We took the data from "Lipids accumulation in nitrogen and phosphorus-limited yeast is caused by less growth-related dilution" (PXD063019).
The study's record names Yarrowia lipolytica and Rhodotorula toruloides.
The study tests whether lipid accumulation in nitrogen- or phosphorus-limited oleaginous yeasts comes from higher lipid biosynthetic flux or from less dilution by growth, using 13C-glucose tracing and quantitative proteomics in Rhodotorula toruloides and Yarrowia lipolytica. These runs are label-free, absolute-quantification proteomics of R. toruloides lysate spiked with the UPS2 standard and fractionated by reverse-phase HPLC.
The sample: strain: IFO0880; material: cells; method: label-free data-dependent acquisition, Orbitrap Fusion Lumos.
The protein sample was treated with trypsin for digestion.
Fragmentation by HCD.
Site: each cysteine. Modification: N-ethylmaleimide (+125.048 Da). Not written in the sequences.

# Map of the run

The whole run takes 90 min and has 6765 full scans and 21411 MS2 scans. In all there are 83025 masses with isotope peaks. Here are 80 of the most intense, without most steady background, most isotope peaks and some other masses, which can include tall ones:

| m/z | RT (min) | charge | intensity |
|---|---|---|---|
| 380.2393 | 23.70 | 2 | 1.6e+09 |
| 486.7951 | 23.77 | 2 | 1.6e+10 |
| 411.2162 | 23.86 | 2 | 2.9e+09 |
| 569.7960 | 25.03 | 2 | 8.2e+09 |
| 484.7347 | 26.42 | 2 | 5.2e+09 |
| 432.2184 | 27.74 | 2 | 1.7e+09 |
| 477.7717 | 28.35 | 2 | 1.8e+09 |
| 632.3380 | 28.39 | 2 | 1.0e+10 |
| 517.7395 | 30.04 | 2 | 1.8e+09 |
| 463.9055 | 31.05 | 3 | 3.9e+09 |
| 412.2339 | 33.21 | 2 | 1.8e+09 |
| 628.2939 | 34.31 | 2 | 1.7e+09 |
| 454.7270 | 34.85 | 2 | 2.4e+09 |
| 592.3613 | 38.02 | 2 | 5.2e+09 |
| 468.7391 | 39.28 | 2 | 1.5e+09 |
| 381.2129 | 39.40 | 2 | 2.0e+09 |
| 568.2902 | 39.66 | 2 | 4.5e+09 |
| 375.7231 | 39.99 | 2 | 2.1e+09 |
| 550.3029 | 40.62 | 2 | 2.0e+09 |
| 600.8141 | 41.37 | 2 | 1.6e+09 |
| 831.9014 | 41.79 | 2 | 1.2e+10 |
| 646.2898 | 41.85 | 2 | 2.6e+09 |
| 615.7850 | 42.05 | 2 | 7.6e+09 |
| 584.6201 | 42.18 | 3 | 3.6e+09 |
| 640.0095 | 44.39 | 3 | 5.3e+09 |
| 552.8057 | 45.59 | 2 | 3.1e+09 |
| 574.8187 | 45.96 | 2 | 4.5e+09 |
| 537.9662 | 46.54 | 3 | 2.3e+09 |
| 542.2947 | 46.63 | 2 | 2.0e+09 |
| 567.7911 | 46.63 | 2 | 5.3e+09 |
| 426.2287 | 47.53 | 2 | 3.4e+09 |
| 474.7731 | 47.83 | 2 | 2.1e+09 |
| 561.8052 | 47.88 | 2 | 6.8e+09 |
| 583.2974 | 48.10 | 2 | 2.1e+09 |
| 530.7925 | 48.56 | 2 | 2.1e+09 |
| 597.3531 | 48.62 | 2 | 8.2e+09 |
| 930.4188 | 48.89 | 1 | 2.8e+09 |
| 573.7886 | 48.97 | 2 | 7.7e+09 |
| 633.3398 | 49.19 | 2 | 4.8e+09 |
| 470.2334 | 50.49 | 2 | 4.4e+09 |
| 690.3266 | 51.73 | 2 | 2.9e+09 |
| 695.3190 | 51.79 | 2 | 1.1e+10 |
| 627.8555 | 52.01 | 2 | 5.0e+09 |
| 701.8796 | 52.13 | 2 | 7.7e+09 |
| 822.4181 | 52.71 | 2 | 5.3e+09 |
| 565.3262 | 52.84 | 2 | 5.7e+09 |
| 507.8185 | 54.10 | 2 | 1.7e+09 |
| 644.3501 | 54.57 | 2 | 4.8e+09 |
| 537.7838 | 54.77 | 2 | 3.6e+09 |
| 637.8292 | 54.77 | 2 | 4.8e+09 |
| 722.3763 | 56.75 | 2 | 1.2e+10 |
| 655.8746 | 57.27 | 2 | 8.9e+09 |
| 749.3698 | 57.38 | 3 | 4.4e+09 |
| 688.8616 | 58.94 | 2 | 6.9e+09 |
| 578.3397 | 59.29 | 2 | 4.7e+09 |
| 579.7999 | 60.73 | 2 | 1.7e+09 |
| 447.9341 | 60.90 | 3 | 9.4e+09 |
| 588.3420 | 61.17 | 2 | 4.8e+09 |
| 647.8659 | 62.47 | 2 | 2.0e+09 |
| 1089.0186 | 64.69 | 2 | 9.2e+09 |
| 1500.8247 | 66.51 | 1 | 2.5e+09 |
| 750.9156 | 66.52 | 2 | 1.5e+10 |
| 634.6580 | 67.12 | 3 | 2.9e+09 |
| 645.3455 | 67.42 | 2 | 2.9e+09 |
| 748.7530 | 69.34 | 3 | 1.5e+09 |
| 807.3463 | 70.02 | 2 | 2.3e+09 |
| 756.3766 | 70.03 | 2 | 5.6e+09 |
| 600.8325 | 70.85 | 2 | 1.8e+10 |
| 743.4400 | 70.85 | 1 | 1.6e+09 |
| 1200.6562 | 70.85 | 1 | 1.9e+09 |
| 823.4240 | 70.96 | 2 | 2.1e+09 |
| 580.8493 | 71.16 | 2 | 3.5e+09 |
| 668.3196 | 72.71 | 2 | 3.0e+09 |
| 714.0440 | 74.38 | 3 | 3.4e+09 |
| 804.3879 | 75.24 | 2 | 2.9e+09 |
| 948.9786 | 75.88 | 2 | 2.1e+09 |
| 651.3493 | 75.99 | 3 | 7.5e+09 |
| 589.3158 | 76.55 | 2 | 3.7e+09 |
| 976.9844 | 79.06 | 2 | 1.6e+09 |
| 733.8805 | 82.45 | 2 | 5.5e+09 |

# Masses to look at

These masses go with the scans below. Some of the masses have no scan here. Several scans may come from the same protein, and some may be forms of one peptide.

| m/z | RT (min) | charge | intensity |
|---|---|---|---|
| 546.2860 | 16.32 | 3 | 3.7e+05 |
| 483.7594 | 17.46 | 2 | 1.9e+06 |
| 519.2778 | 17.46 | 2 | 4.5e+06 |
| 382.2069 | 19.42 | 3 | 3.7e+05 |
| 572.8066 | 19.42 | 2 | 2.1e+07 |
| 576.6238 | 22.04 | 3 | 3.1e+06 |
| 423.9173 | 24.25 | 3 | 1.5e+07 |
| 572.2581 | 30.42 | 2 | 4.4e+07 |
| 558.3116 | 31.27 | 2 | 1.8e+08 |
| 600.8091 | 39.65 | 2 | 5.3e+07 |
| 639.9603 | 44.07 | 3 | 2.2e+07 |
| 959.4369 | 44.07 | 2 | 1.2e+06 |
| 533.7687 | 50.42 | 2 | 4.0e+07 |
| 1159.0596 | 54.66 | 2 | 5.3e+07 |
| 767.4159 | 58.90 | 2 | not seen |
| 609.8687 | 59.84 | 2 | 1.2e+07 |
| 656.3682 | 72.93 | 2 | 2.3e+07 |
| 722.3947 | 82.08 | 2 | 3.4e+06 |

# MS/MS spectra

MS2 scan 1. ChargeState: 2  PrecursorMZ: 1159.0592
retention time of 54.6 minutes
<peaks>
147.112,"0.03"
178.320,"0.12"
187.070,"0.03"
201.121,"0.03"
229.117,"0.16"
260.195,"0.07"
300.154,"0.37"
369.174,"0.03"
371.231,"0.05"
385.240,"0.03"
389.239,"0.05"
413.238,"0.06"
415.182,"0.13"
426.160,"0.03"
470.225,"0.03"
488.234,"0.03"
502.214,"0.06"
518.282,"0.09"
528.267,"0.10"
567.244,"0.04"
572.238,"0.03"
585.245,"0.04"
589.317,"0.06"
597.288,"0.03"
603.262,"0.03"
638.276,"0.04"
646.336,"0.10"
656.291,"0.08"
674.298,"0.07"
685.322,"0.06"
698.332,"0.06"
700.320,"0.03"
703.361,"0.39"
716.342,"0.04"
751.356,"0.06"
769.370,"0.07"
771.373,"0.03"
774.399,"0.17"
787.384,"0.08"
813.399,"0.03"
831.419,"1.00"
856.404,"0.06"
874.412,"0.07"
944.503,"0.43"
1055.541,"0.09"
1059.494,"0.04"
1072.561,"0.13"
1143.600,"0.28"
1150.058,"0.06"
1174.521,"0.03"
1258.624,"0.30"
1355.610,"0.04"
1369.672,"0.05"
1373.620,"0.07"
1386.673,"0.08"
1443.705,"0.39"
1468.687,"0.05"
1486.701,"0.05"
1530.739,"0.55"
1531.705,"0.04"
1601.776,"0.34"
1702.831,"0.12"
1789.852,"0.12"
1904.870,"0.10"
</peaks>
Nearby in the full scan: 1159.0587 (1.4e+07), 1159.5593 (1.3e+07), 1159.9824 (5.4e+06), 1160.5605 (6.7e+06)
Peptide candidates:
#1 IDALDSTASGQDAQIGAGGAEELK (99%)
Protein: Structural maintenance of chromosomes protein (AAT19DRAFT_14182, A0A2T0AAX7)
Annotated peaks:
y1 147.112
int DA 187.070
a2 201.121
b2 229.117
y2 260.195
b3 300.154
y3-H2O 371.231
y3 389.239
b4 413.238
int DALD 415.182
y4 518.282
b5 528.267
y5 589.317
b6-H2O 597.288
y6 646.336
b7-H2O 698.332
y7 703.361
b7 716.342
b8-H2O 769.370
y8 774.399
b8 787.384
y9 831.419
b9-H2O 856.404
b9 874.412
y10 944.503
y11-NH3 1055.541
b11 1059.494
y11 1072.561
y12 1143.600
prec-H2O(2+) 1150.058
b12 1174.521
y13 1258.624
b14-H2O 1355.610
b14 1373.620
y14 1386.673
y15 1443.705
b15-H2O 1468.687
b15 1486.701
y16 1530.739
y17 1601.776
y18 1702.831
y19 1789.852
y20 1904.870

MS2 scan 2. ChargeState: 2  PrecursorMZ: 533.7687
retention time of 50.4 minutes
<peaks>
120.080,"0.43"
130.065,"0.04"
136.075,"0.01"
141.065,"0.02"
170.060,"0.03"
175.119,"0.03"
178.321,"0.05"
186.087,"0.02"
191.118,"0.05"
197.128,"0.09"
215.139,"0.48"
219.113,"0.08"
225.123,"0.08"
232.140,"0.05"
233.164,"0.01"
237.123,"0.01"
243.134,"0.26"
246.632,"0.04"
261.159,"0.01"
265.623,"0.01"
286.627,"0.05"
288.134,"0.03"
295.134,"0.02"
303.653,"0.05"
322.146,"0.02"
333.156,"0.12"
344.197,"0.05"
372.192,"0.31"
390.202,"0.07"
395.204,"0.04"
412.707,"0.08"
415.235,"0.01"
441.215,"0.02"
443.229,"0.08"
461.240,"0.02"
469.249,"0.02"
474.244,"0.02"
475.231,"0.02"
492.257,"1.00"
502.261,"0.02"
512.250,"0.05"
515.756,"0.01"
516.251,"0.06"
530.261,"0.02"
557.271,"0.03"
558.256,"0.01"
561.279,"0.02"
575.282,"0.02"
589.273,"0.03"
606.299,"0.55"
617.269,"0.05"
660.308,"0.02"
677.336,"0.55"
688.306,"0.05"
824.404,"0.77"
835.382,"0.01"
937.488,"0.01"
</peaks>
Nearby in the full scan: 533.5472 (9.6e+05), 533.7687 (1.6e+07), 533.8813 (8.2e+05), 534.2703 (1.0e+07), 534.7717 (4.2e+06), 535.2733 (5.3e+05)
Peptide candidates:
#1 ELFANPYGR (99%)
Protein: Sip1/TFIP11 interacting protein (FGENESH: predicted gene_1.662, A0A0K3CCD7)
Annotated peaks:
imm. F 120.080
imm. Y 136.075
y1 175.119
int AN 186.087
int FA-CO 191.118
a2 215.139
int FA 219.113
b2-H2O 225.123
y2 232.140
int LF-CO 233.164
b2 243.134
y4(2+) 246.632
int LF 261.159
y5(2+) 303.653
int FAN 333.156
b3-H2O 372.192
b3 390.202
y3 395.204
y7(2+) 412.707
b4-H2O 443.229
b4 461.240
y8(2+) 469.249
y4-H2O 474.244
y4-NH3 475.231
y4 492.257
b5-H2O 557.271
b5-NH3 558.256
b5 575.282
y5-NH3 589.273
y5 606.299
y6-NH3 660.308
y6 677.336
y7 824.404
y8 937.488

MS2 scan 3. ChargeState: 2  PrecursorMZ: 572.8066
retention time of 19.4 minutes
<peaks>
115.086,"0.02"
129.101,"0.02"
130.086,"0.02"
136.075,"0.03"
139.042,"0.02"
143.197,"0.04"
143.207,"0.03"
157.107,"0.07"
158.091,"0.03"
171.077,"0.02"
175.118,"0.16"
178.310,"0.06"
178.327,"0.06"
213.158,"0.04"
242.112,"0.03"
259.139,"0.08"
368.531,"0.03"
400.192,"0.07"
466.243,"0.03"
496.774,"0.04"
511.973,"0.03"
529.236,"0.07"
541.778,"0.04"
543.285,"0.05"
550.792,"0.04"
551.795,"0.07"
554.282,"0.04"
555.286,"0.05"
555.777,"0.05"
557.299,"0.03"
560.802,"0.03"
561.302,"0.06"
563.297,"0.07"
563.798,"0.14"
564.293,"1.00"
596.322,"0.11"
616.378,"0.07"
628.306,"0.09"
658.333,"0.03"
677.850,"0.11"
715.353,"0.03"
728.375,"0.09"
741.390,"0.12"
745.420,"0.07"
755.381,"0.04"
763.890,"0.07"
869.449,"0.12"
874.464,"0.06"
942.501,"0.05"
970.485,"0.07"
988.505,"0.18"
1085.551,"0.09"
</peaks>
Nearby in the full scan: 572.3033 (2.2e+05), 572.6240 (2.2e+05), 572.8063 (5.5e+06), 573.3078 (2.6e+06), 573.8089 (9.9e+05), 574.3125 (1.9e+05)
Peptide candidates:
#1 RNEEVLQTR (99%)
Protein: Structural maintenance of chromosomes protein (AAT19DRAFT_14182, A0A2T0AAX7)
Annotated peaks:
y1-H2O 157.107
y1-NH3 158.091
y1 175.118
int VL 213.158
y2-NH3 259.139
b3 400.192
b4 529.236
prec-H2O(2+) 563.798
prec-NH3(2+) 564.293
y5 616.378
b5 628.306
b6 741.390
y6 745.420
b7 869.449
y7 874.464
a8 942.501
b8 970.485
y8 988.505

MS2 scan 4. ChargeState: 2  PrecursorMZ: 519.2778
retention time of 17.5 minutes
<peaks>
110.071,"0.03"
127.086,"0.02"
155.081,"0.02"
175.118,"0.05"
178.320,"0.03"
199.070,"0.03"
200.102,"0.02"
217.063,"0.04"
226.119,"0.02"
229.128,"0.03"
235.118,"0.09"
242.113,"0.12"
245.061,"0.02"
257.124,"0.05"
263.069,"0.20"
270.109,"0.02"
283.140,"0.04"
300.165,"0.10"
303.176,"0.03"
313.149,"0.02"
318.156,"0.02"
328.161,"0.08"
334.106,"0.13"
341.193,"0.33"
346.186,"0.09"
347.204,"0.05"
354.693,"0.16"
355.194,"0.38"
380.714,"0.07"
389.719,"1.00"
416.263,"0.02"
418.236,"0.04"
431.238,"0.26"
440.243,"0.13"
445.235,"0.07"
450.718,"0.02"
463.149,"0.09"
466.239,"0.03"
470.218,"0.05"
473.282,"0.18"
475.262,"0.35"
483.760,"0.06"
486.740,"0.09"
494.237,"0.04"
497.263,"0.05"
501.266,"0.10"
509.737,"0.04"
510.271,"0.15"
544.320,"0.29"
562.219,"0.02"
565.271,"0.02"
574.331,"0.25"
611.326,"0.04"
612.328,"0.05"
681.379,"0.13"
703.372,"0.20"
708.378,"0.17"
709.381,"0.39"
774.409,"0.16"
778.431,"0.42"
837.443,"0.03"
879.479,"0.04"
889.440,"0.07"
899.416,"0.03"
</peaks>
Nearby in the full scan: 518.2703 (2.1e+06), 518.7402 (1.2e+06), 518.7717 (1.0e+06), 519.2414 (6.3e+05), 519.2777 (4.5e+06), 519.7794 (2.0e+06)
Peptide candidates:
#1 ASTPHAGLGAR (99%)
Protein: Sip1/TFIP11 interacting protein (FGENESH: predicted gene_1.662, A0A0K3CCD7)
Annotated peaks:
imm. H 110.071
y1 175.118
y2-NH3 229.128
int PH 235.118
b3-H2O 242.113
b6(2+) 283.140
y3 303.176
y7(2+) 341.193
y8(2+) 389.719
y4 416.263
y9-H2O(2+) 431.238
y9(2+) 440.243
a5 466.239
y5 473.282
y10(2+) 483.760
b5 494.237
prec-H2O(2+) 510.271
y6 544.320
b6 565.271
y7 681.379
y8 778.431
y9 879.479

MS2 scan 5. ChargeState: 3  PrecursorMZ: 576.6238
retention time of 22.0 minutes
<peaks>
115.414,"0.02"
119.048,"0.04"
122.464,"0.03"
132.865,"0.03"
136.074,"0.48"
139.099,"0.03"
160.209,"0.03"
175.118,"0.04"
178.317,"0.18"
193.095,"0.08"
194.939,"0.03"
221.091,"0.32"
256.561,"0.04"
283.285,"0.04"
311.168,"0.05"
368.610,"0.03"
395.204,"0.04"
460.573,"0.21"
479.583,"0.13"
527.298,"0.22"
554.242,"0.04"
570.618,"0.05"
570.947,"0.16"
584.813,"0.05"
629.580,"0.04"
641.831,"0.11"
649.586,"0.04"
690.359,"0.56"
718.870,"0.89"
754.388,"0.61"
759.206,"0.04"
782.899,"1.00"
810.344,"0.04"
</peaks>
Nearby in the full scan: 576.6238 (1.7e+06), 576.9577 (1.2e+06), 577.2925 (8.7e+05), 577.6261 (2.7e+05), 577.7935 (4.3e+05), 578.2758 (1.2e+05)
Peptide candidates:
#1 YGAGPNDQQQQPLRR (99%)
Protein: Vacuolar protein sorting-associated protein 35 (FGENESH: predicted gene_13.82, A0A0K3CT53)
Annotated peaks:
imm. Y 136.074
y1 175.118
a2 193.095
b2 221.091
y12(3+) 479.583
y8(2+) 527.298
prec-H2O(3+) 570.618
prec-NH3(3+) 570.947
y9(2+) 584.813
y10(2+) 641.831
y11(2+) 690.359
y12(2+) 718.870
y13(2+) 754.388
y14(2+) 782.899

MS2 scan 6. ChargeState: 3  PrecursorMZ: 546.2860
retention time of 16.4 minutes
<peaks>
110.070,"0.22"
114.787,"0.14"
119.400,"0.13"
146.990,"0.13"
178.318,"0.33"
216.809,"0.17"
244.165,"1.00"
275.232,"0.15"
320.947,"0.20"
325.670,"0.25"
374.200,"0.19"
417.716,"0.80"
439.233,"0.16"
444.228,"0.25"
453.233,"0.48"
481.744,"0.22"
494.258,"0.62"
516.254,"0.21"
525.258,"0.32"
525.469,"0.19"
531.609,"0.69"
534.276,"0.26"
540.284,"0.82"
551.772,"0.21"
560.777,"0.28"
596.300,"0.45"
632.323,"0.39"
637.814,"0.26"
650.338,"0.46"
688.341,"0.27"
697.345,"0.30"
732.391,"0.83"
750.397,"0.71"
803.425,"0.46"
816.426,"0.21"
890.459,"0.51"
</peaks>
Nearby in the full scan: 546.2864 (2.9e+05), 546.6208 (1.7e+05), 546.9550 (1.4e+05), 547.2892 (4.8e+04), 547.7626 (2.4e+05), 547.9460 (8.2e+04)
Peptide candidates:
#1 HARPSTPSAGSAATTPK (99%)
Protein: Sip1/TFIP11 interacting protein (FGENESH: predicted gene_1.662, A0A0K3CCD7)
Annotated peaks:
imm. H 110.070
y2 244.165
b6(2+) 325.670
b7(2+) 374.200
b8(2+) 417.716
b9-H2O(2+) 444.228
b9(2+) 453.233
b10(2+) 481.744
y11(2+) 494.258
b11-H2O(2+) 516.254
b11(2+) 525.258
prec-H2O(3+) 540.284
b12-H2O(2+) 551.772
b12(2+) 560.777
b13(2+) 596.300
b6-H2O 632.323
b14-H2O(2+) 637.814
b6 650.338
b15-H2O(2+) 688.341
b15(2+) 697.345
y8 732.391
y16(2+) 750.397
y9 803.425
y10 890.459

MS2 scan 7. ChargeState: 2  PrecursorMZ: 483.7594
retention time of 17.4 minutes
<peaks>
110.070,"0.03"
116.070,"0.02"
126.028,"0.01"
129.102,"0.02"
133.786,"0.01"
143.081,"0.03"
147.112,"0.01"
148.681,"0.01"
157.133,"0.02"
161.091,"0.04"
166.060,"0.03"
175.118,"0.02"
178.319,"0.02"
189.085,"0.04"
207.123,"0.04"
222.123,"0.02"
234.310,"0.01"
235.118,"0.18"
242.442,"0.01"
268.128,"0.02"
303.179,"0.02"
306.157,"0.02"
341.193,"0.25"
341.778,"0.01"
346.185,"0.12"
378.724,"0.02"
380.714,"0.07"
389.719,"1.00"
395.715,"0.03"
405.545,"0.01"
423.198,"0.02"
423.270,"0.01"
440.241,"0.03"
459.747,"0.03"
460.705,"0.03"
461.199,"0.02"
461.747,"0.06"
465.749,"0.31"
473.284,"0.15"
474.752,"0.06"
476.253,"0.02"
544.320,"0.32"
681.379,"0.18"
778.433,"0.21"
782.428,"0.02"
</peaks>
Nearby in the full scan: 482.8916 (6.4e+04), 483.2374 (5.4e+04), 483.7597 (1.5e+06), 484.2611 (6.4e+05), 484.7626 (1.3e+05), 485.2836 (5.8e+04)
Against scan 4, this peptide measures about 71.04 Da lighter. The two peak together, so the shorter may have broken off the longer in the ion source. Shared peaks include scan 4's y3, y5, y6, y7, y7(2+), y8, y8(2+) and y9(2+). Moved by the same mass: scan 4's b5 to 423.198 (b4 here).
Peptide candidates:
#1 STPHAGLGAR (99%)
Protein: Sip1/TFIP11 interacting protein (FGENESH: predicted gene_1.662, A0A0K3CCD7)
Annotated peaks:
imm. H 110.070
a2 161.091
y1 175.118
b2 189.085
int PH-CO 207.123
int PH 235.118
b3-H2O 268.128
y3 303.179
int PHA 306.157
y7(2+) 341.193
y8(2+) 389.719
b4 423.198
y9(2+) 440.241
y5 473.284
prec-H2O(2+) 474.752
y6 544.320
y7 681.379
y8 778.433

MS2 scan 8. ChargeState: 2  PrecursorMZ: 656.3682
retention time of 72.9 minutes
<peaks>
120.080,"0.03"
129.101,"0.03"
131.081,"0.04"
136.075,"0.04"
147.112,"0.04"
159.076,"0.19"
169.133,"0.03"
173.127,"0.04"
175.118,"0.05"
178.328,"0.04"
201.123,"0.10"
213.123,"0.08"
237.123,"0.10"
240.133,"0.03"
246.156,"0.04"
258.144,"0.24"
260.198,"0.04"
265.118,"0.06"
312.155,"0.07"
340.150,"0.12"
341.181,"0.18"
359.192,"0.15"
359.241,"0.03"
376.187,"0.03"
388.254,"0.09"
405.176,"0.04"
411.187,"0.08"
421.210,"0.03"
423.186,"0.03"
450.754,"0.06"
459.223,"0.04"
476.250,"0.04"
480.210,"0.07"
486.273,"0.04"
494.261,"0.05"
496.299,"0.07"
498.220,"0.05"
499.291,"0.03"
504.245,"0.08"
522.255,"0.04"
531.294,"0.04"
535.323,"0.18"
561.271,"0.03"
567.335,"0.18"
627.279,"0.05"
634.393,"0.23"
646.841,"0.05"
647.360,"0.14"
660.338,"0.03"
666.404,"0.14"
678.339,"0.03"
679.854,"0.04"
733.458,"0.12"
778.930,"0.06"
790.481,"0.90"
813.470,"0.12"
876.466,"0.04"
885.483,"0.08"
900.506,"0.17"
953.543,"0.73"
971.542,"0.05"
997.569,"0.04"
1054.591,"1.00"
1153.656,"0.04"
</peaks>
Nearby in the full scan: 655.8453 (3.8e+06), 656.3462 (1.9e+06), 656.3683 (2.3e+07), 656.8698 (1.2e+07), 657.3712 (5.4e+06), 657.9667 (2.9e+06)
Peptide candidates:
#1 TGVTYGVVFGALK (99%)
Protein: Uncharacterized protein (FGENESH: predicted gene_17.113, A0A0K3CP54)
Annotated peaks:
imm. F 120.080
y1-H2O 129.101
a2 131.081
imm. Y 136.075
y1 147.112
b2 159.076
int VT-CO 173.127
int VT 201.123
int TY-CO 237.123
b3-H2O 240.133
b3 258.144
y2 260.198
int TY 265.118
b4-H2O 341.181
b4 359.192
y4 388.254
int GVTY 421.210
a5 494.261
b5-H2O 504.245
b5 522.255
y5 535.323
b6-H2O 561.271
y6 634.393
prec-H2O(2+) 647.360
b7-H2O 660.338
b7 678.339
y7 733.458
y8 790.481
y9 953.543
y10 1054.591
y11 1153.656

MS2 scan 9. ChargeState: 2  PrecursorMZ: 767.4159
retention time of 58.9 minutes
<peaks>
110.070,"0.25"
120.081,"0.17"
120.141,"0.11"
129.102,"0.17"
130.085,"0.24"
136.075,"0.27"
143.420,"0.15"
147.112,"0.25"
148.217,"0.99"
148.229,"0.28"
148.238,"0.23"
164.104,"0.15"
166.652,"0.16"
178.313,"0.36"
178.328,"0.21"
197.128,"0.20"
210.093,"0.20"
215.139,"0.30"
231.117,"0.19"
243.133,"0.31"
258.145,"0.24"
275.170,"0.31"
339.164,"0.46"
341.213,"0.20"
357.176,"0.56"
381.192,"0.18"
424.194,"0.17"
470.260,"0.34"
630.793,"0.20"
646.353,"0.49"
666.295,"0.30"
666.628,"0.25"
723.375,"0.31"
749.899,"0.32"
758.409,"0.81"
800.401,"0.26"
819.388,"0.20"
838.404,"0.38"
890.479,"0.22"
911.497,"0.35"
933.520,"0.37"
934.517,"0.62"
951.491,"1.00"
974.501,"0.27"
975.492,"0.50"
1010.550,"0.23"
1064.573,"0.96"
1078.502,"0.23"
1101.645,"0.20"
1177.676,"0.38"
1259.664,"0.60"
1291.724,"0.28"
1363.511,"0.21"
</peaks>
Peptide candidates:
#1 ELNLILDRYEQK (99%)
Protein: Tryptophan--tRNA ligase, cytoplasmic (RHTO0S_10e04874g, A0A061BDP6)
Annotated peaks:
y1-H2O 129.102
y1-NH3 130.085
imm. Y 136.075
y1 147.112
a2 215.139
b2 243.133
y2-NH3 258.145
y2 275.170
b3-H2O 339.164
b3 357.176
b4 470.260
y10(2+) 646.353
y5 723.375
prec-H2O(2+) 758.409
y6 838.404
y7 951.491
y8 1064.573
b10 1259.664

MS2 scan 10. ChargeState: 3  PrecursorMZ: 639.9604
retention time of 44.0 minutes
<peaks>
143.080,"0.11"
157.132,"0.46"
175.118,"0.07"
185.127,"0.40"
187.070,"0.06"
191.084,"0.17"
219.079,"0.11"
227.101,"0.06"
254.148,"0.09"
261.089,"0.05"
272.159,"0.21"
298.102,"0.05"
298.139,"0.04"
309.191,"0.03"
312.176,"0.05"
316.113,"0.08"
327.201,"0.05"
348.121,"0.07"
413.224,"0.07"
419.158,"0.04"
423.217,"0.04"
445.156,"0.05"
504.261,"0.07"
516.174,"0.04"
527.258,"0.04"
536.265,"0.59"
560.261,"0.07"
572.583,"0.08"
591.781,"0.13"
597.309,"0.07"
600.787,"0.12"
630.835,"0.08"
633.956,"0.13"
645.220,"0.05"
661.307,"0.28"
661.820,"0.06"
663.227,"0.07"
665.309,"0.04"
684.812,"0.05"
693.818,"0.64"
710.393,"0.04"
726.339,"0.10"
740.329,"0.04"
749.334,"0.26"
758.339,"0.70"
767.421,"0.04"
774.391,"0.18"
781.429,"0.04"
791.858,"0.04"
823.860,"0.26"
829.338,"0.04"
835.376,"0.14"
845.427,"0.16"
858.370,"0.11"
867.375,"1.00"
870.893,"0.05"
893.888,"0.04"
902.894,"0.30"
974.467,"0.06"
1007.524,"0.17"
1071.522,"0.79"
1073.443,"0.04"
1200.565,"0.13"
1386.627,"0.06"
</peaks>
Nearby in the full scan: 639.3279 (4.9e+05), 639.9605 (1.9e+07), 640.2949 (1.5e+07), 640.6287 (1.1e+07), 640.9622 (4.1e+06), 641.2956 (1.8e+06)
Peptide candidates:
#1 LASMEGEEPEALTM(+15.99)THR (99%)
Protein: Tryptophan--tRNA ligase, cytoplasmic (RHTO0S_10e04874g, A0A061BDP6)
Annotated peaks:
a2 157.132
y1 175.118
b2 185.127
int EG 187.070
int SM-CO 191.084
int SM 219.079
int EP 227.101
b3-H2O 254.148
int ME 261.089
b3 272.159
int EGE-H2O 298.102
int PEA 298.139
y2 312.176
int EGE 316.113
int SME 348.121
y3 413.224
int ASME 419.158
y7(2+) 423.217
int EGEE 445.156
y9-H2O(2+) 527.258
y9(2+) 536.265
y4 560.261
y10-H2O(2+) 591.781
y5-CH4SO 597.309
y10(2+) 600.787
prec-H2O(3+) 633.956
y5 661.307
y12-CH4SO(2+) 661.820
y11(2+) 665.309
y12-H2O(2+) 684.812
y12(2+) 693.818
y6-CH4SO 710.393
y13-CH4SO(2+) 726.339
y13-H2O(2+) 749.334
y13(2+) 758.339
y6 774.391
y7-CH4SO 781.429
y14-CH4SO(2+) 791.858
y14(2+) 823.860
b8-H2O 829.338
y15-CH4SO(2+) 835.376
y7 845.427
y15-H2O(2+) 858.370
y15(2+) 867.375
y16-CH4SO(2+) 870.893
y16-H2O(2+) 893.888
y16(2+) 902.894
y8 974.467
y9-CH4SO 1007.524
y9 1071.522
b10 1073.443
y10 1200.565
y12 1386.627

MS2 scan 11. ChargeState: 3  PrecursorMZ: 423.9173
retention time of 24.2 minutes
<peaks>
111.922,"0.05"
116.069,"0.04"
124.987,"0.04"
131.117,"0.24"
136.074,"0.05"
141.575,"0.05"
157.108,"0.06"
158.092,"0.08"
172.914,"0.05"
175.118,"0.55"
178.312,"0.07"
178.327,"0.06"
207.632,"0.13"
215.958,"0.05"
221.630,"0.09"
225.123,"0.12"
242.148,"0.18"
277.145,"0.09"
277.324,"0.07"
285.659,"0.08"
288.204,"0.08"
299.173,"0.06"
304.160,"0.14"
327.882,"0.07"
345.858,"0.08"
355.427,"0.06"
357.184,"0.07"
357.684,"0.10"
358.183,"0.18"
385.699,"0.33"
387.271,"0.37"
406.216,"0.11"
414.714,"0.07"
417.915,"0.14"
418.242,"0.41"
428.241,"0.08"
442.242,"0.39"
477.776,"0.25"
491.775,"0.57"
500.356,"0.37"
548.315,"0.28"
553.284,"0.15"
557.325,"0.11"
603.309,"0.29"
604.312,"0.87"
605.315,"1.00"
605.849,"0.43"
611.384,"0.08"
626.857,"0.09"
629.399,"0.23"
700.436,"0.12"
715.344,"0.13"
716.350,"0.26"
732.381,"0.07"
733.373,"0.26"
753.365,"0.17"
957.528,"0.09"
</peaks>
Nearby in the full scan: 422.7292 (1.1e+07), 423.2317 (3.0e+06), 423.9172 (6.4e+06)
Peptide candidates:
#1 RREQAEIVIR (99%)
Protein: Uncharacterized protein (FGENESH: predicted gene_17.113, A0A0K3CP54)
Annotated peaks:
b2(2+) 157.108
y1-NH3 158.092
y1 175.118
b3(2+) 221.630
b4-NH3(2+) 277.145
b4(2+) 285.659
y2 288.204
b6(2+) 385.699
y3 387.271
prec-H2O(3+) 417.915
prec-NH3(3+) 418.242
b7(2+) 442.242
b8(2+) 491.775
y4 500.356
b9(2+) 548.315
b4-NH3 553.284
y9(2+) 557.325
y5-H2O 611.384
y5 629.399
y6 700.436
b6-NH3 753.365
y8 957.528

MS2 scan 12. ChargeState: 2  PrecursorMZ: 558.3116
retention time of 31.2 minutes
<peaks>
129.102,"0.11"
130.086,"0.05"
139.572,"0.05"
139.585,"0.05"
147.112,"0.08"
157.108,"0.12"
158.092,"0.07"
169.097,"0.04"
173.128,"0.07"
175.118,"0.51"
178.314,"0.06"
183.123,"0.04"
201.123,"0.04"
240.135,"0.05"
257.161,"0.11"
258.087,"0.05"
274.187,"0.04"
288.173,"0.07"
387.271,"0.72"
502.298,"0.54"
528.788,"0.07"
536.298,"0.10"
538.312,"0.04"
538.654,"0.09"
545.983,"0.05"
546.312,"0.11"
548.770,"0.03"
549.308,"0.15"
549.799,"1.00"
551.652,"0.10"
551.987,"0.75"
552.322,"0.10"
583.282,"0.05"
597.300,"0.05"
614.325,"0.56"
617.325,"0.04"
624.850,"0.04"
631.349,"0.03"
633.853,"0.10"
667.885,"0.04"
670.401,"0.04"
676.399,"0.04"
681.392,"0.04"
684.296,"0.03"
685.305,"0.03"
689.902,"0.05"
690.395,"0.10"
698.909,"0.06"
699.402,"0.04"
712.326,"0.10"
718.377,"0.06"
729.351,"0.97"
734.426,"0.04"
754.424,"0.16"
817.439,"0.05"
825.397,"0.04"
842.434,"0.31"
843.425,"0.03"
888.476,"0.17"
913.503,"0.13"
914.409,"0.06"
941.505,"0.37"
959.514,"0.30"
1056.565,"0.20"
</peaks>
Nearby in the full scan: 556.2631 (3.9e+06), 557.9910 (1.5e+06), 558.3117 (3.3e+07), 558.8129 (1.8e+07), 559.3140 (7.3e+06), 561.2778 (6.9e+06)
Peptide candidates:
#1 RAAVTDDLVR (99%)
Protein: Tryptophan--tRNA ligase, cytoplasmic (RHTO0S_10e04874g, A0A061BDP6)
Annotated peaks:
y1-H2O 157.108
y1-NH3 158.092
int VT-CO 173.128
y1 175.118
int VT 201.123
y2-NH3 257.161
y2 274.187
y3 387.271
y4 502.298
prec-H2O(2+) 549.308
prec-NH3(2+) 549.799
b6-NH3 597.300
b6 614.325
y5 617.325
b7-NH3 712.326
y6 718.377
b7 729.351
y7 817.439
b8 842.434
y8 888.476
a9 913.503
b9 941.505
y9 959.514

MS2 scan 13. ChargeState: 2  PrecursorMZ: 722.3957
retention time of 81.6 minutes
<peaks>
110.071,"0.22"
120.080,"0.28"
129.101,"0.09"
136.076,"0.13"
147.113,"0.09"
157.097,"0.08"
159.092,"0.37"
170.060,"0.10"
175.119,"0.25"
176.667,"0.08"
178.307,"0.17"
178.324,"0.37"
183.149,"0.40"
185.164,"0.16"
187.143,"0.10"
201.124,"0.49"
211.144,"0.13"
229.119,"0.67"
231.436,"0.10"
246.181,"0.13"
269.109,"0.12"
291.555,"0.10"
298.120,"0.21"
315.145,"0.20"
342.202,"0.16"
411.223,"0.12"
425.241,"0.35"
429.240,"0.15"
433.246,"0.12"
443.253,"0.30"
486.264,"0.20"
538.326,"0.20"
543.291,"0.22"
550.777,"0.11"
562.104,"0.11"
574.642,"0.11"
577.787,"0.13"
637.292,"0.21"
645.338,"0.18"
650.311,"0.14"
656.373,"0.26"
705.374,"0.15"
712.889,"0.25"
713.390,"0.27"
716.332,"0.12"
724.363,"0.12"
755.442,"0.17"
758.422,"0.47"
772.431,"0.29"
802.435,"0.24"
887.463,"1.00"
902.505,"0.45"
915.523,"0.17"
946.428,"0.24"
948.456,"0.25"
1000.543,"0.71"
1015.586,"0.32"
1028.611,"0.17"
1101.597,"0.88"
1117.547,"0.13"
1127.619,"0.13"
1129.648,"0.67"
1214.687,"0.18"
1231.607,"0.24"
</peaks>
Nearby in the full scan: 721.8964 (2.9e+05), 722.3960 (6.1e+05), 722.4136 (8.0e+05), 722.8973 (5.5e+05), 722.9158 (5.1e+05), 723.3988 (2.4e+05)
Peptide candidates:
#1 DLLTIELNENLR with an M+1 precursor (99%)
Protein: Structural maintenance of chromosomes protein (AAT19DRAFT_14182, A0A2T0AAX7)
Annotated peaks:
y1 175.119
a2 201.124
b2 229.119
b3 342.202
b4-H2O 425.241
b4 443.253
b5-H2O 538.326
y5 645.338
prec-H2O(2+) 712.889
prec-NH3(2+) 713.390
y6 758.422
y7 887.463
y8 1000.543
y9 1101.597
y10 1214.687

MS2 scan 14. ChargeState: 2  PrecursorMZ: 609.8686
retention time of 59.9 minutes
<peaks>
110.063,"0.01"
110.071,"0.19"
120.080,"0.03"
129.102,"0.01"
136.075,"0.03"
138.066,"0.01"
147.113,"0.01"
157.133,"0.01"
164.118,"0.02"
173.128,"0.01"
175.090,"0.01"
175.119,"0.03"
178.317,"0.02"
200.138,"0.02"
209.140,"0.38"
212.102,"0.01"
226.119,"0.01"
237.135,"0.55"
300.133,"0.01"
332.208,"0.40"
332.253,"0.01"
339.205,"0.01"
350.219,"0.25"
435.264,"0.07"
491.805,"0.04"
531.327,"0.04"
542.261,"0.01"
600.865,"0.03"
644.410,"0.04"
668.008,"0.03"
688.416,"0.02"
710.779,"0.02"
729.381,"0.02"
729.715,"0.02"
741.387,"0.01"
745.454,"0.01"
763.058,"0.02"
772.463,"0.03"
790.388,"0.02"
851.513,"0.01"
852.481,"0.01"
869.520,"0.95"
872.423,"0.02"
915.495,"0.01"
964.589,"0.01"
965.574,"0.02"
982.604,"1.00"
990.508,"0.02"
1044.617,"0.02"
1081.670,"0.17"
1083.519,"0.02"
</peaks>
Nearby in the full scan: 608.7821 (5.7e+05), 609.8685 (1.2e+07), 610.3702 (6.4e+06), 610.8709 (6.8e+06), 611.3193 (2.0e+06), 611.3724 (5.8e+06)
Peptide candidates:
#1 HVLPQLGSLVR (99%)
Protein: Sip1/TFIP11 interacting protein (FGENESH: predicted gene_1.662, A0A0K3CCD7)
Annotated peaks:
imm. H 110.071
y1 175.119
a2 209.140
int PQ 226.119
b2 237.135
b3-H2O 332.208
int LPQ 339.205
b3 350.219
y8(2+) 435.264
y9(2+) 491.805
y5 531.327
prec-H2O(2+) 600.865
y6 644.410
b6 688.416
y7 772.463
y8-H2O 851.513
y8 869.520
y9-H2O 964.589
y9-NH3 965.574
y9 982.604
b10 1044.617
y10 1081.670

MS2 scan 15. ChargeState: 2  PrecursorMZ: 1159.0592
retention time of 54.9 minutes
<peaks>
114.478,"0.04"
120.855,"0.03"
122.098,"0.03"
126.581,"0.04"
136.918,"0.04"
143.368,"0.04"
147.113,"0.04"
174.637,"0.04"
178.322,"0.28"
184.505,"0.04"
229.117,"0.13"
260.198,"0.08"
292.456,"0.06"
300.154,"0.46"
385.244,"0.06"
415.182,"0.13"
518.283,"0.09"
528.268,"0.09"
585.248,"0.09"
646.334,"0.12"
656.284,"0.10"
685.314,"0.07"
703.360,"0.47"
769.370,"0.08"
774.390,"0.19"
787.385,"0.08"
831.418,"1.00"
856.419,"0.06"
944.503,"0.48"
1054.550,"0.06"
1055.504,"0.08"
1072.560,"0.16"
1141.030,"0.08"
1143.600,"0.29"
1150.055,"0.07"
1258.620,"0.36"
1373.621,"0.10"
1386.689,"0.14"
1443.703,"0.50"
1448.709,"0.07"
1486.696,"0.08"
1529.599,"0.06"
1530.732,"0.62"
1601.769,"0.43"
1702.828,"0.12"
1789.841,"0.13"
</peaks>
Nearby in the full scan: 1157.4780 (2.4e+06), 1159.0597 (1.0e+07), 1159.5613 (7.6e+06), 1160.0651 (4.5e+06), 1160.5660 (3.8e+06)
Same precursor as scan 1 and at about the same time. Recurring here: that scan's y12, y13, y14, y15, y16, y17, y18 and y19.
Peptide candidates:
#1 IDALDSTASGQDAQIGAGGAEELK (98%)
Protein: Structural maintenance of chromosomes protein (AAT19DRAFT_14182, A0A2T0AAX7)
Annotated peaks:
y1 147.113
b2 229.117
y2 260.198
b3 300.154
int DALD 415.182
y4 518.283
b5 528.268
y6 646.334
y7 703.360
b8-H2O 769.370
y8 774.390
b8 787.385
y9 831.418
y10 944.503
y11-H2O 1054.550
y11 1072.560
y12 1143.600
prec-H2O(2+) 1150.055
y13 1258.620
b14 1373.621
y14 1386.689
y15 1443.703
b15 1486.696
y16 1530.732
y17 1601.769
y18 1702.828
y19 1789.841

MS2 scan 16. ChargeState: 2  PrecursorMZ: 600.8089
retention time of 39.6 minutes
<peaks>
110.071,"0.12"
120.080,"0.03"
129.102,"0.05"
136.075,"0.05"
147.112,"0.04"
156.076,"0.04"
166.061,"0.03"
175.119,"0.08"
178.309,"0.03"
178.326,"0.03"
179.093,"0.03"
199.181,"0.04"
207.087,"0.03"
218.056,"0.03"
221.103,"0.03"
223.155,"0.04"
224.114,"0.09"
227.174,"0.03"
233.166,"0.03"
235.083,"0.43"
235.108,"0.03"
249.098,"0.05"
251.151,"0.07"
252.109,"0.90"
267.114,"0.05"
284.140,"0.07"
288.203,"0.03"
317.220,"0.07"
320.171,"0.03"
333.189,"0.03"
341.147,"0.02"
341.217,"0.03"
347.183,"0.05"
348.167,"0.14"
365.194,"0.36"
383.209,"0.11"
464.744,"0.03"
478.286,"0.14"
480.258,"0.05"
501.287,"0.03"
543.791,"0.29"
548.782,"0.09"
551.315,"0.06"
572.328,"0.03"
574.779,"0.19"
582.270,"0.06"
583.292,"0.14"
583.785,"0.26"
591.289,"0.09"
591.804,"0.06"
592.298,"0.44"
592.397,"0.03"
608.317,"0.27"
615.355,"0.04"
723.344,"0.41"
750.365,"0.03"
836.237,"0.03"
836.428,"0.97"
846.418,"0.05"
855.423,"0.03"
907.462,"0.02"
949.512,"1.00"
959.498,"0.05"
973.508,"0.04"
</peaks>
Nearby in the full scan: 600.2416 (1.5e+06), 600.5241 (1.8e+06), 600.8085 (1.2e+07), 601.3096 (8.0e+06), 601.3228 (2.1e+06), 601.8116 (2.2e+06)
Peptide candidates:
#1 NHLIDQFGTR (99%)
Protein: Tryptophan--tRNA ligase, cytoplasmic (RHTO0S_10e04874g, A0A061BDP6)
Annotated peaks:
imm. H 110.071
imm. F 120.080
y1 175.119
int LI-CO 199.181
int HL-CO 223.155
a2 224.114
int LI 227.174
b2-NH3 235.083
int HL 251.151
b2 252.109
y3 333.189
b3-H2O 347.183
b3-NH3 348.167
b3 365.194
y4 480.258
y9(2+) 543.791
y5-NH3 591.289
prec-H2O(2+) 591.804
prec-NH3(2+) 592.298
y5 608.317
y6 723.344
y7 836.428
y8 949.512

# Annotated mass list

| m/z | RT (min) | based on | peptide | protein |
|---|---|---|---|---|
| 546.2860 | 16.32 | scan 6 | HARPSTPSAGSAATTPK | Sip1/TFIP11 interacting protein (A0A0K3CCD7) |
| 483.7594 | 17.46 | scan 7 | STPHAGLGAR | Sip1/TFIP11 interacting protein (A0A0K3CCD7) |
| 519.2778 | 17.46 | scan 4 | ASTPHAGLGAR | Sip1/TFIP11 interacting protein (A0A0K3CCD7) |
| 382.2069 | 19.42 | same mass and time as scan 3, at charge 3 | RNEEVLQTR | Structural maintenance of chromosomes protein (A0A2T0AAX7) |
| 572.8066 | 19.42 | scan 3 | RNEEVLQTR | Structural maintenance of chromosomes protein (A0A2T0AAX7) |
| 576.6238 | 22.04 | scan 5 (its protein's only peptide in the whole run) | YGAGPNDQQQQPLRR | Vacuolar protein sorting-associated protein 35 (A0A0K3CT53) (rests on one peptide) |
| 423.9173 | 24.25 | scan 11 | RREQAEIVIR | Uncharacterized protein (A0A0K3CP54) |
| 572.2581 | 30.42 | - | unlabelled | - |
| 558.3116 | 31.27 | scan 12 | RAAVTDDLVR | Tryptophan--tRNA ligase, cytoplasmic (A0A061BDP6) |
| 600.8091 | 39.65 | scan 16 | NHLIDQFGTR | Tryptophan--tRNA ligase, cytoplasmic (A0A061BDP6) |
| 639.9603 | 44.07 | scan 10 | LASMEGEEPEALTM(+15.99)THR | Tryptophan--tRNA ligase, cytoplasmic (A0A061BDP6) |
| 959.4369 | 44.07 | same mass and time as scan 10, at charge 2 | LASMEGEEPEALTM(+15.99)THR | Tryptophan--tRNA ligase, cytoplasmic (A0A061BDP6) |
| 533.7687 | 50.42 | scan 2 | ELFANPYGR | Sip1/TFIP11 interacting protein (A0A0K3CCD7) |
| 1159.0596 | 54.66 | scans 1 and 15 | IDALDSTASGQDAQIGAGGAEELK | Structural maintenance of chromosomes protein (A0A2T0AAX7) |
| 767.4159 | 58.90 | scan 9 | ELNLILDRYEQK | Tryptophan--tRNA ligase, cytoplasmic (A0A061BDP6) |
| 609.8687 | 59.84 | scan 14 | HVLPQLGSLVR | Sip1/TFIP11 interacting protein (A0A0K3CCD7) |
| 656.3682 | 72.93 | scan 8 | TGVTYGVVFGALK | Uncharacterized protein (A0A0K3CP54) |
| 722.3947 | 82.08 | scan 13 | DLLTIELNENLR with an M+1 precursor | Structural maintenance of chromosomes protein (A0A2T0AAX7) |

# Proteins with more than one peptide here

- Scans 1, 3, 13 and 15: 3 peptides of Structural maintenance of chromosomes protein (AAT19DRAFT_14182, A0A2T0AAX7). These scans cover residues 437-445, 854-865 and 875-898 of its 1246 residues.
- Scans 2, 4, 6, 7 and 14: 5 peptides of Sip1/TFIP11 interacting protein (FGENESH: predicted gene_1.662, A0A0K3CCD7). These scans cover residues 40-48, 265-275, 884-894 and 1009-1025 of its 1124 residues.
- Scans 8 and 11: 2 peptides of Uncharacterized protein (FGENESH: predicted gene_17.113, A0A0K3CP54). These scans cover residues 419-431 and 632-641 of its 991 residues.
- Scans 9, 10, 12 and 16: 4 peptides of Tryptophan--tRNA ligase, cytoplasmic (RHTO0S_10e04874g, A0A061BDP6). These scans cover residues 55-71, 169-178, 210-221 and 516-525 of its 564 residues.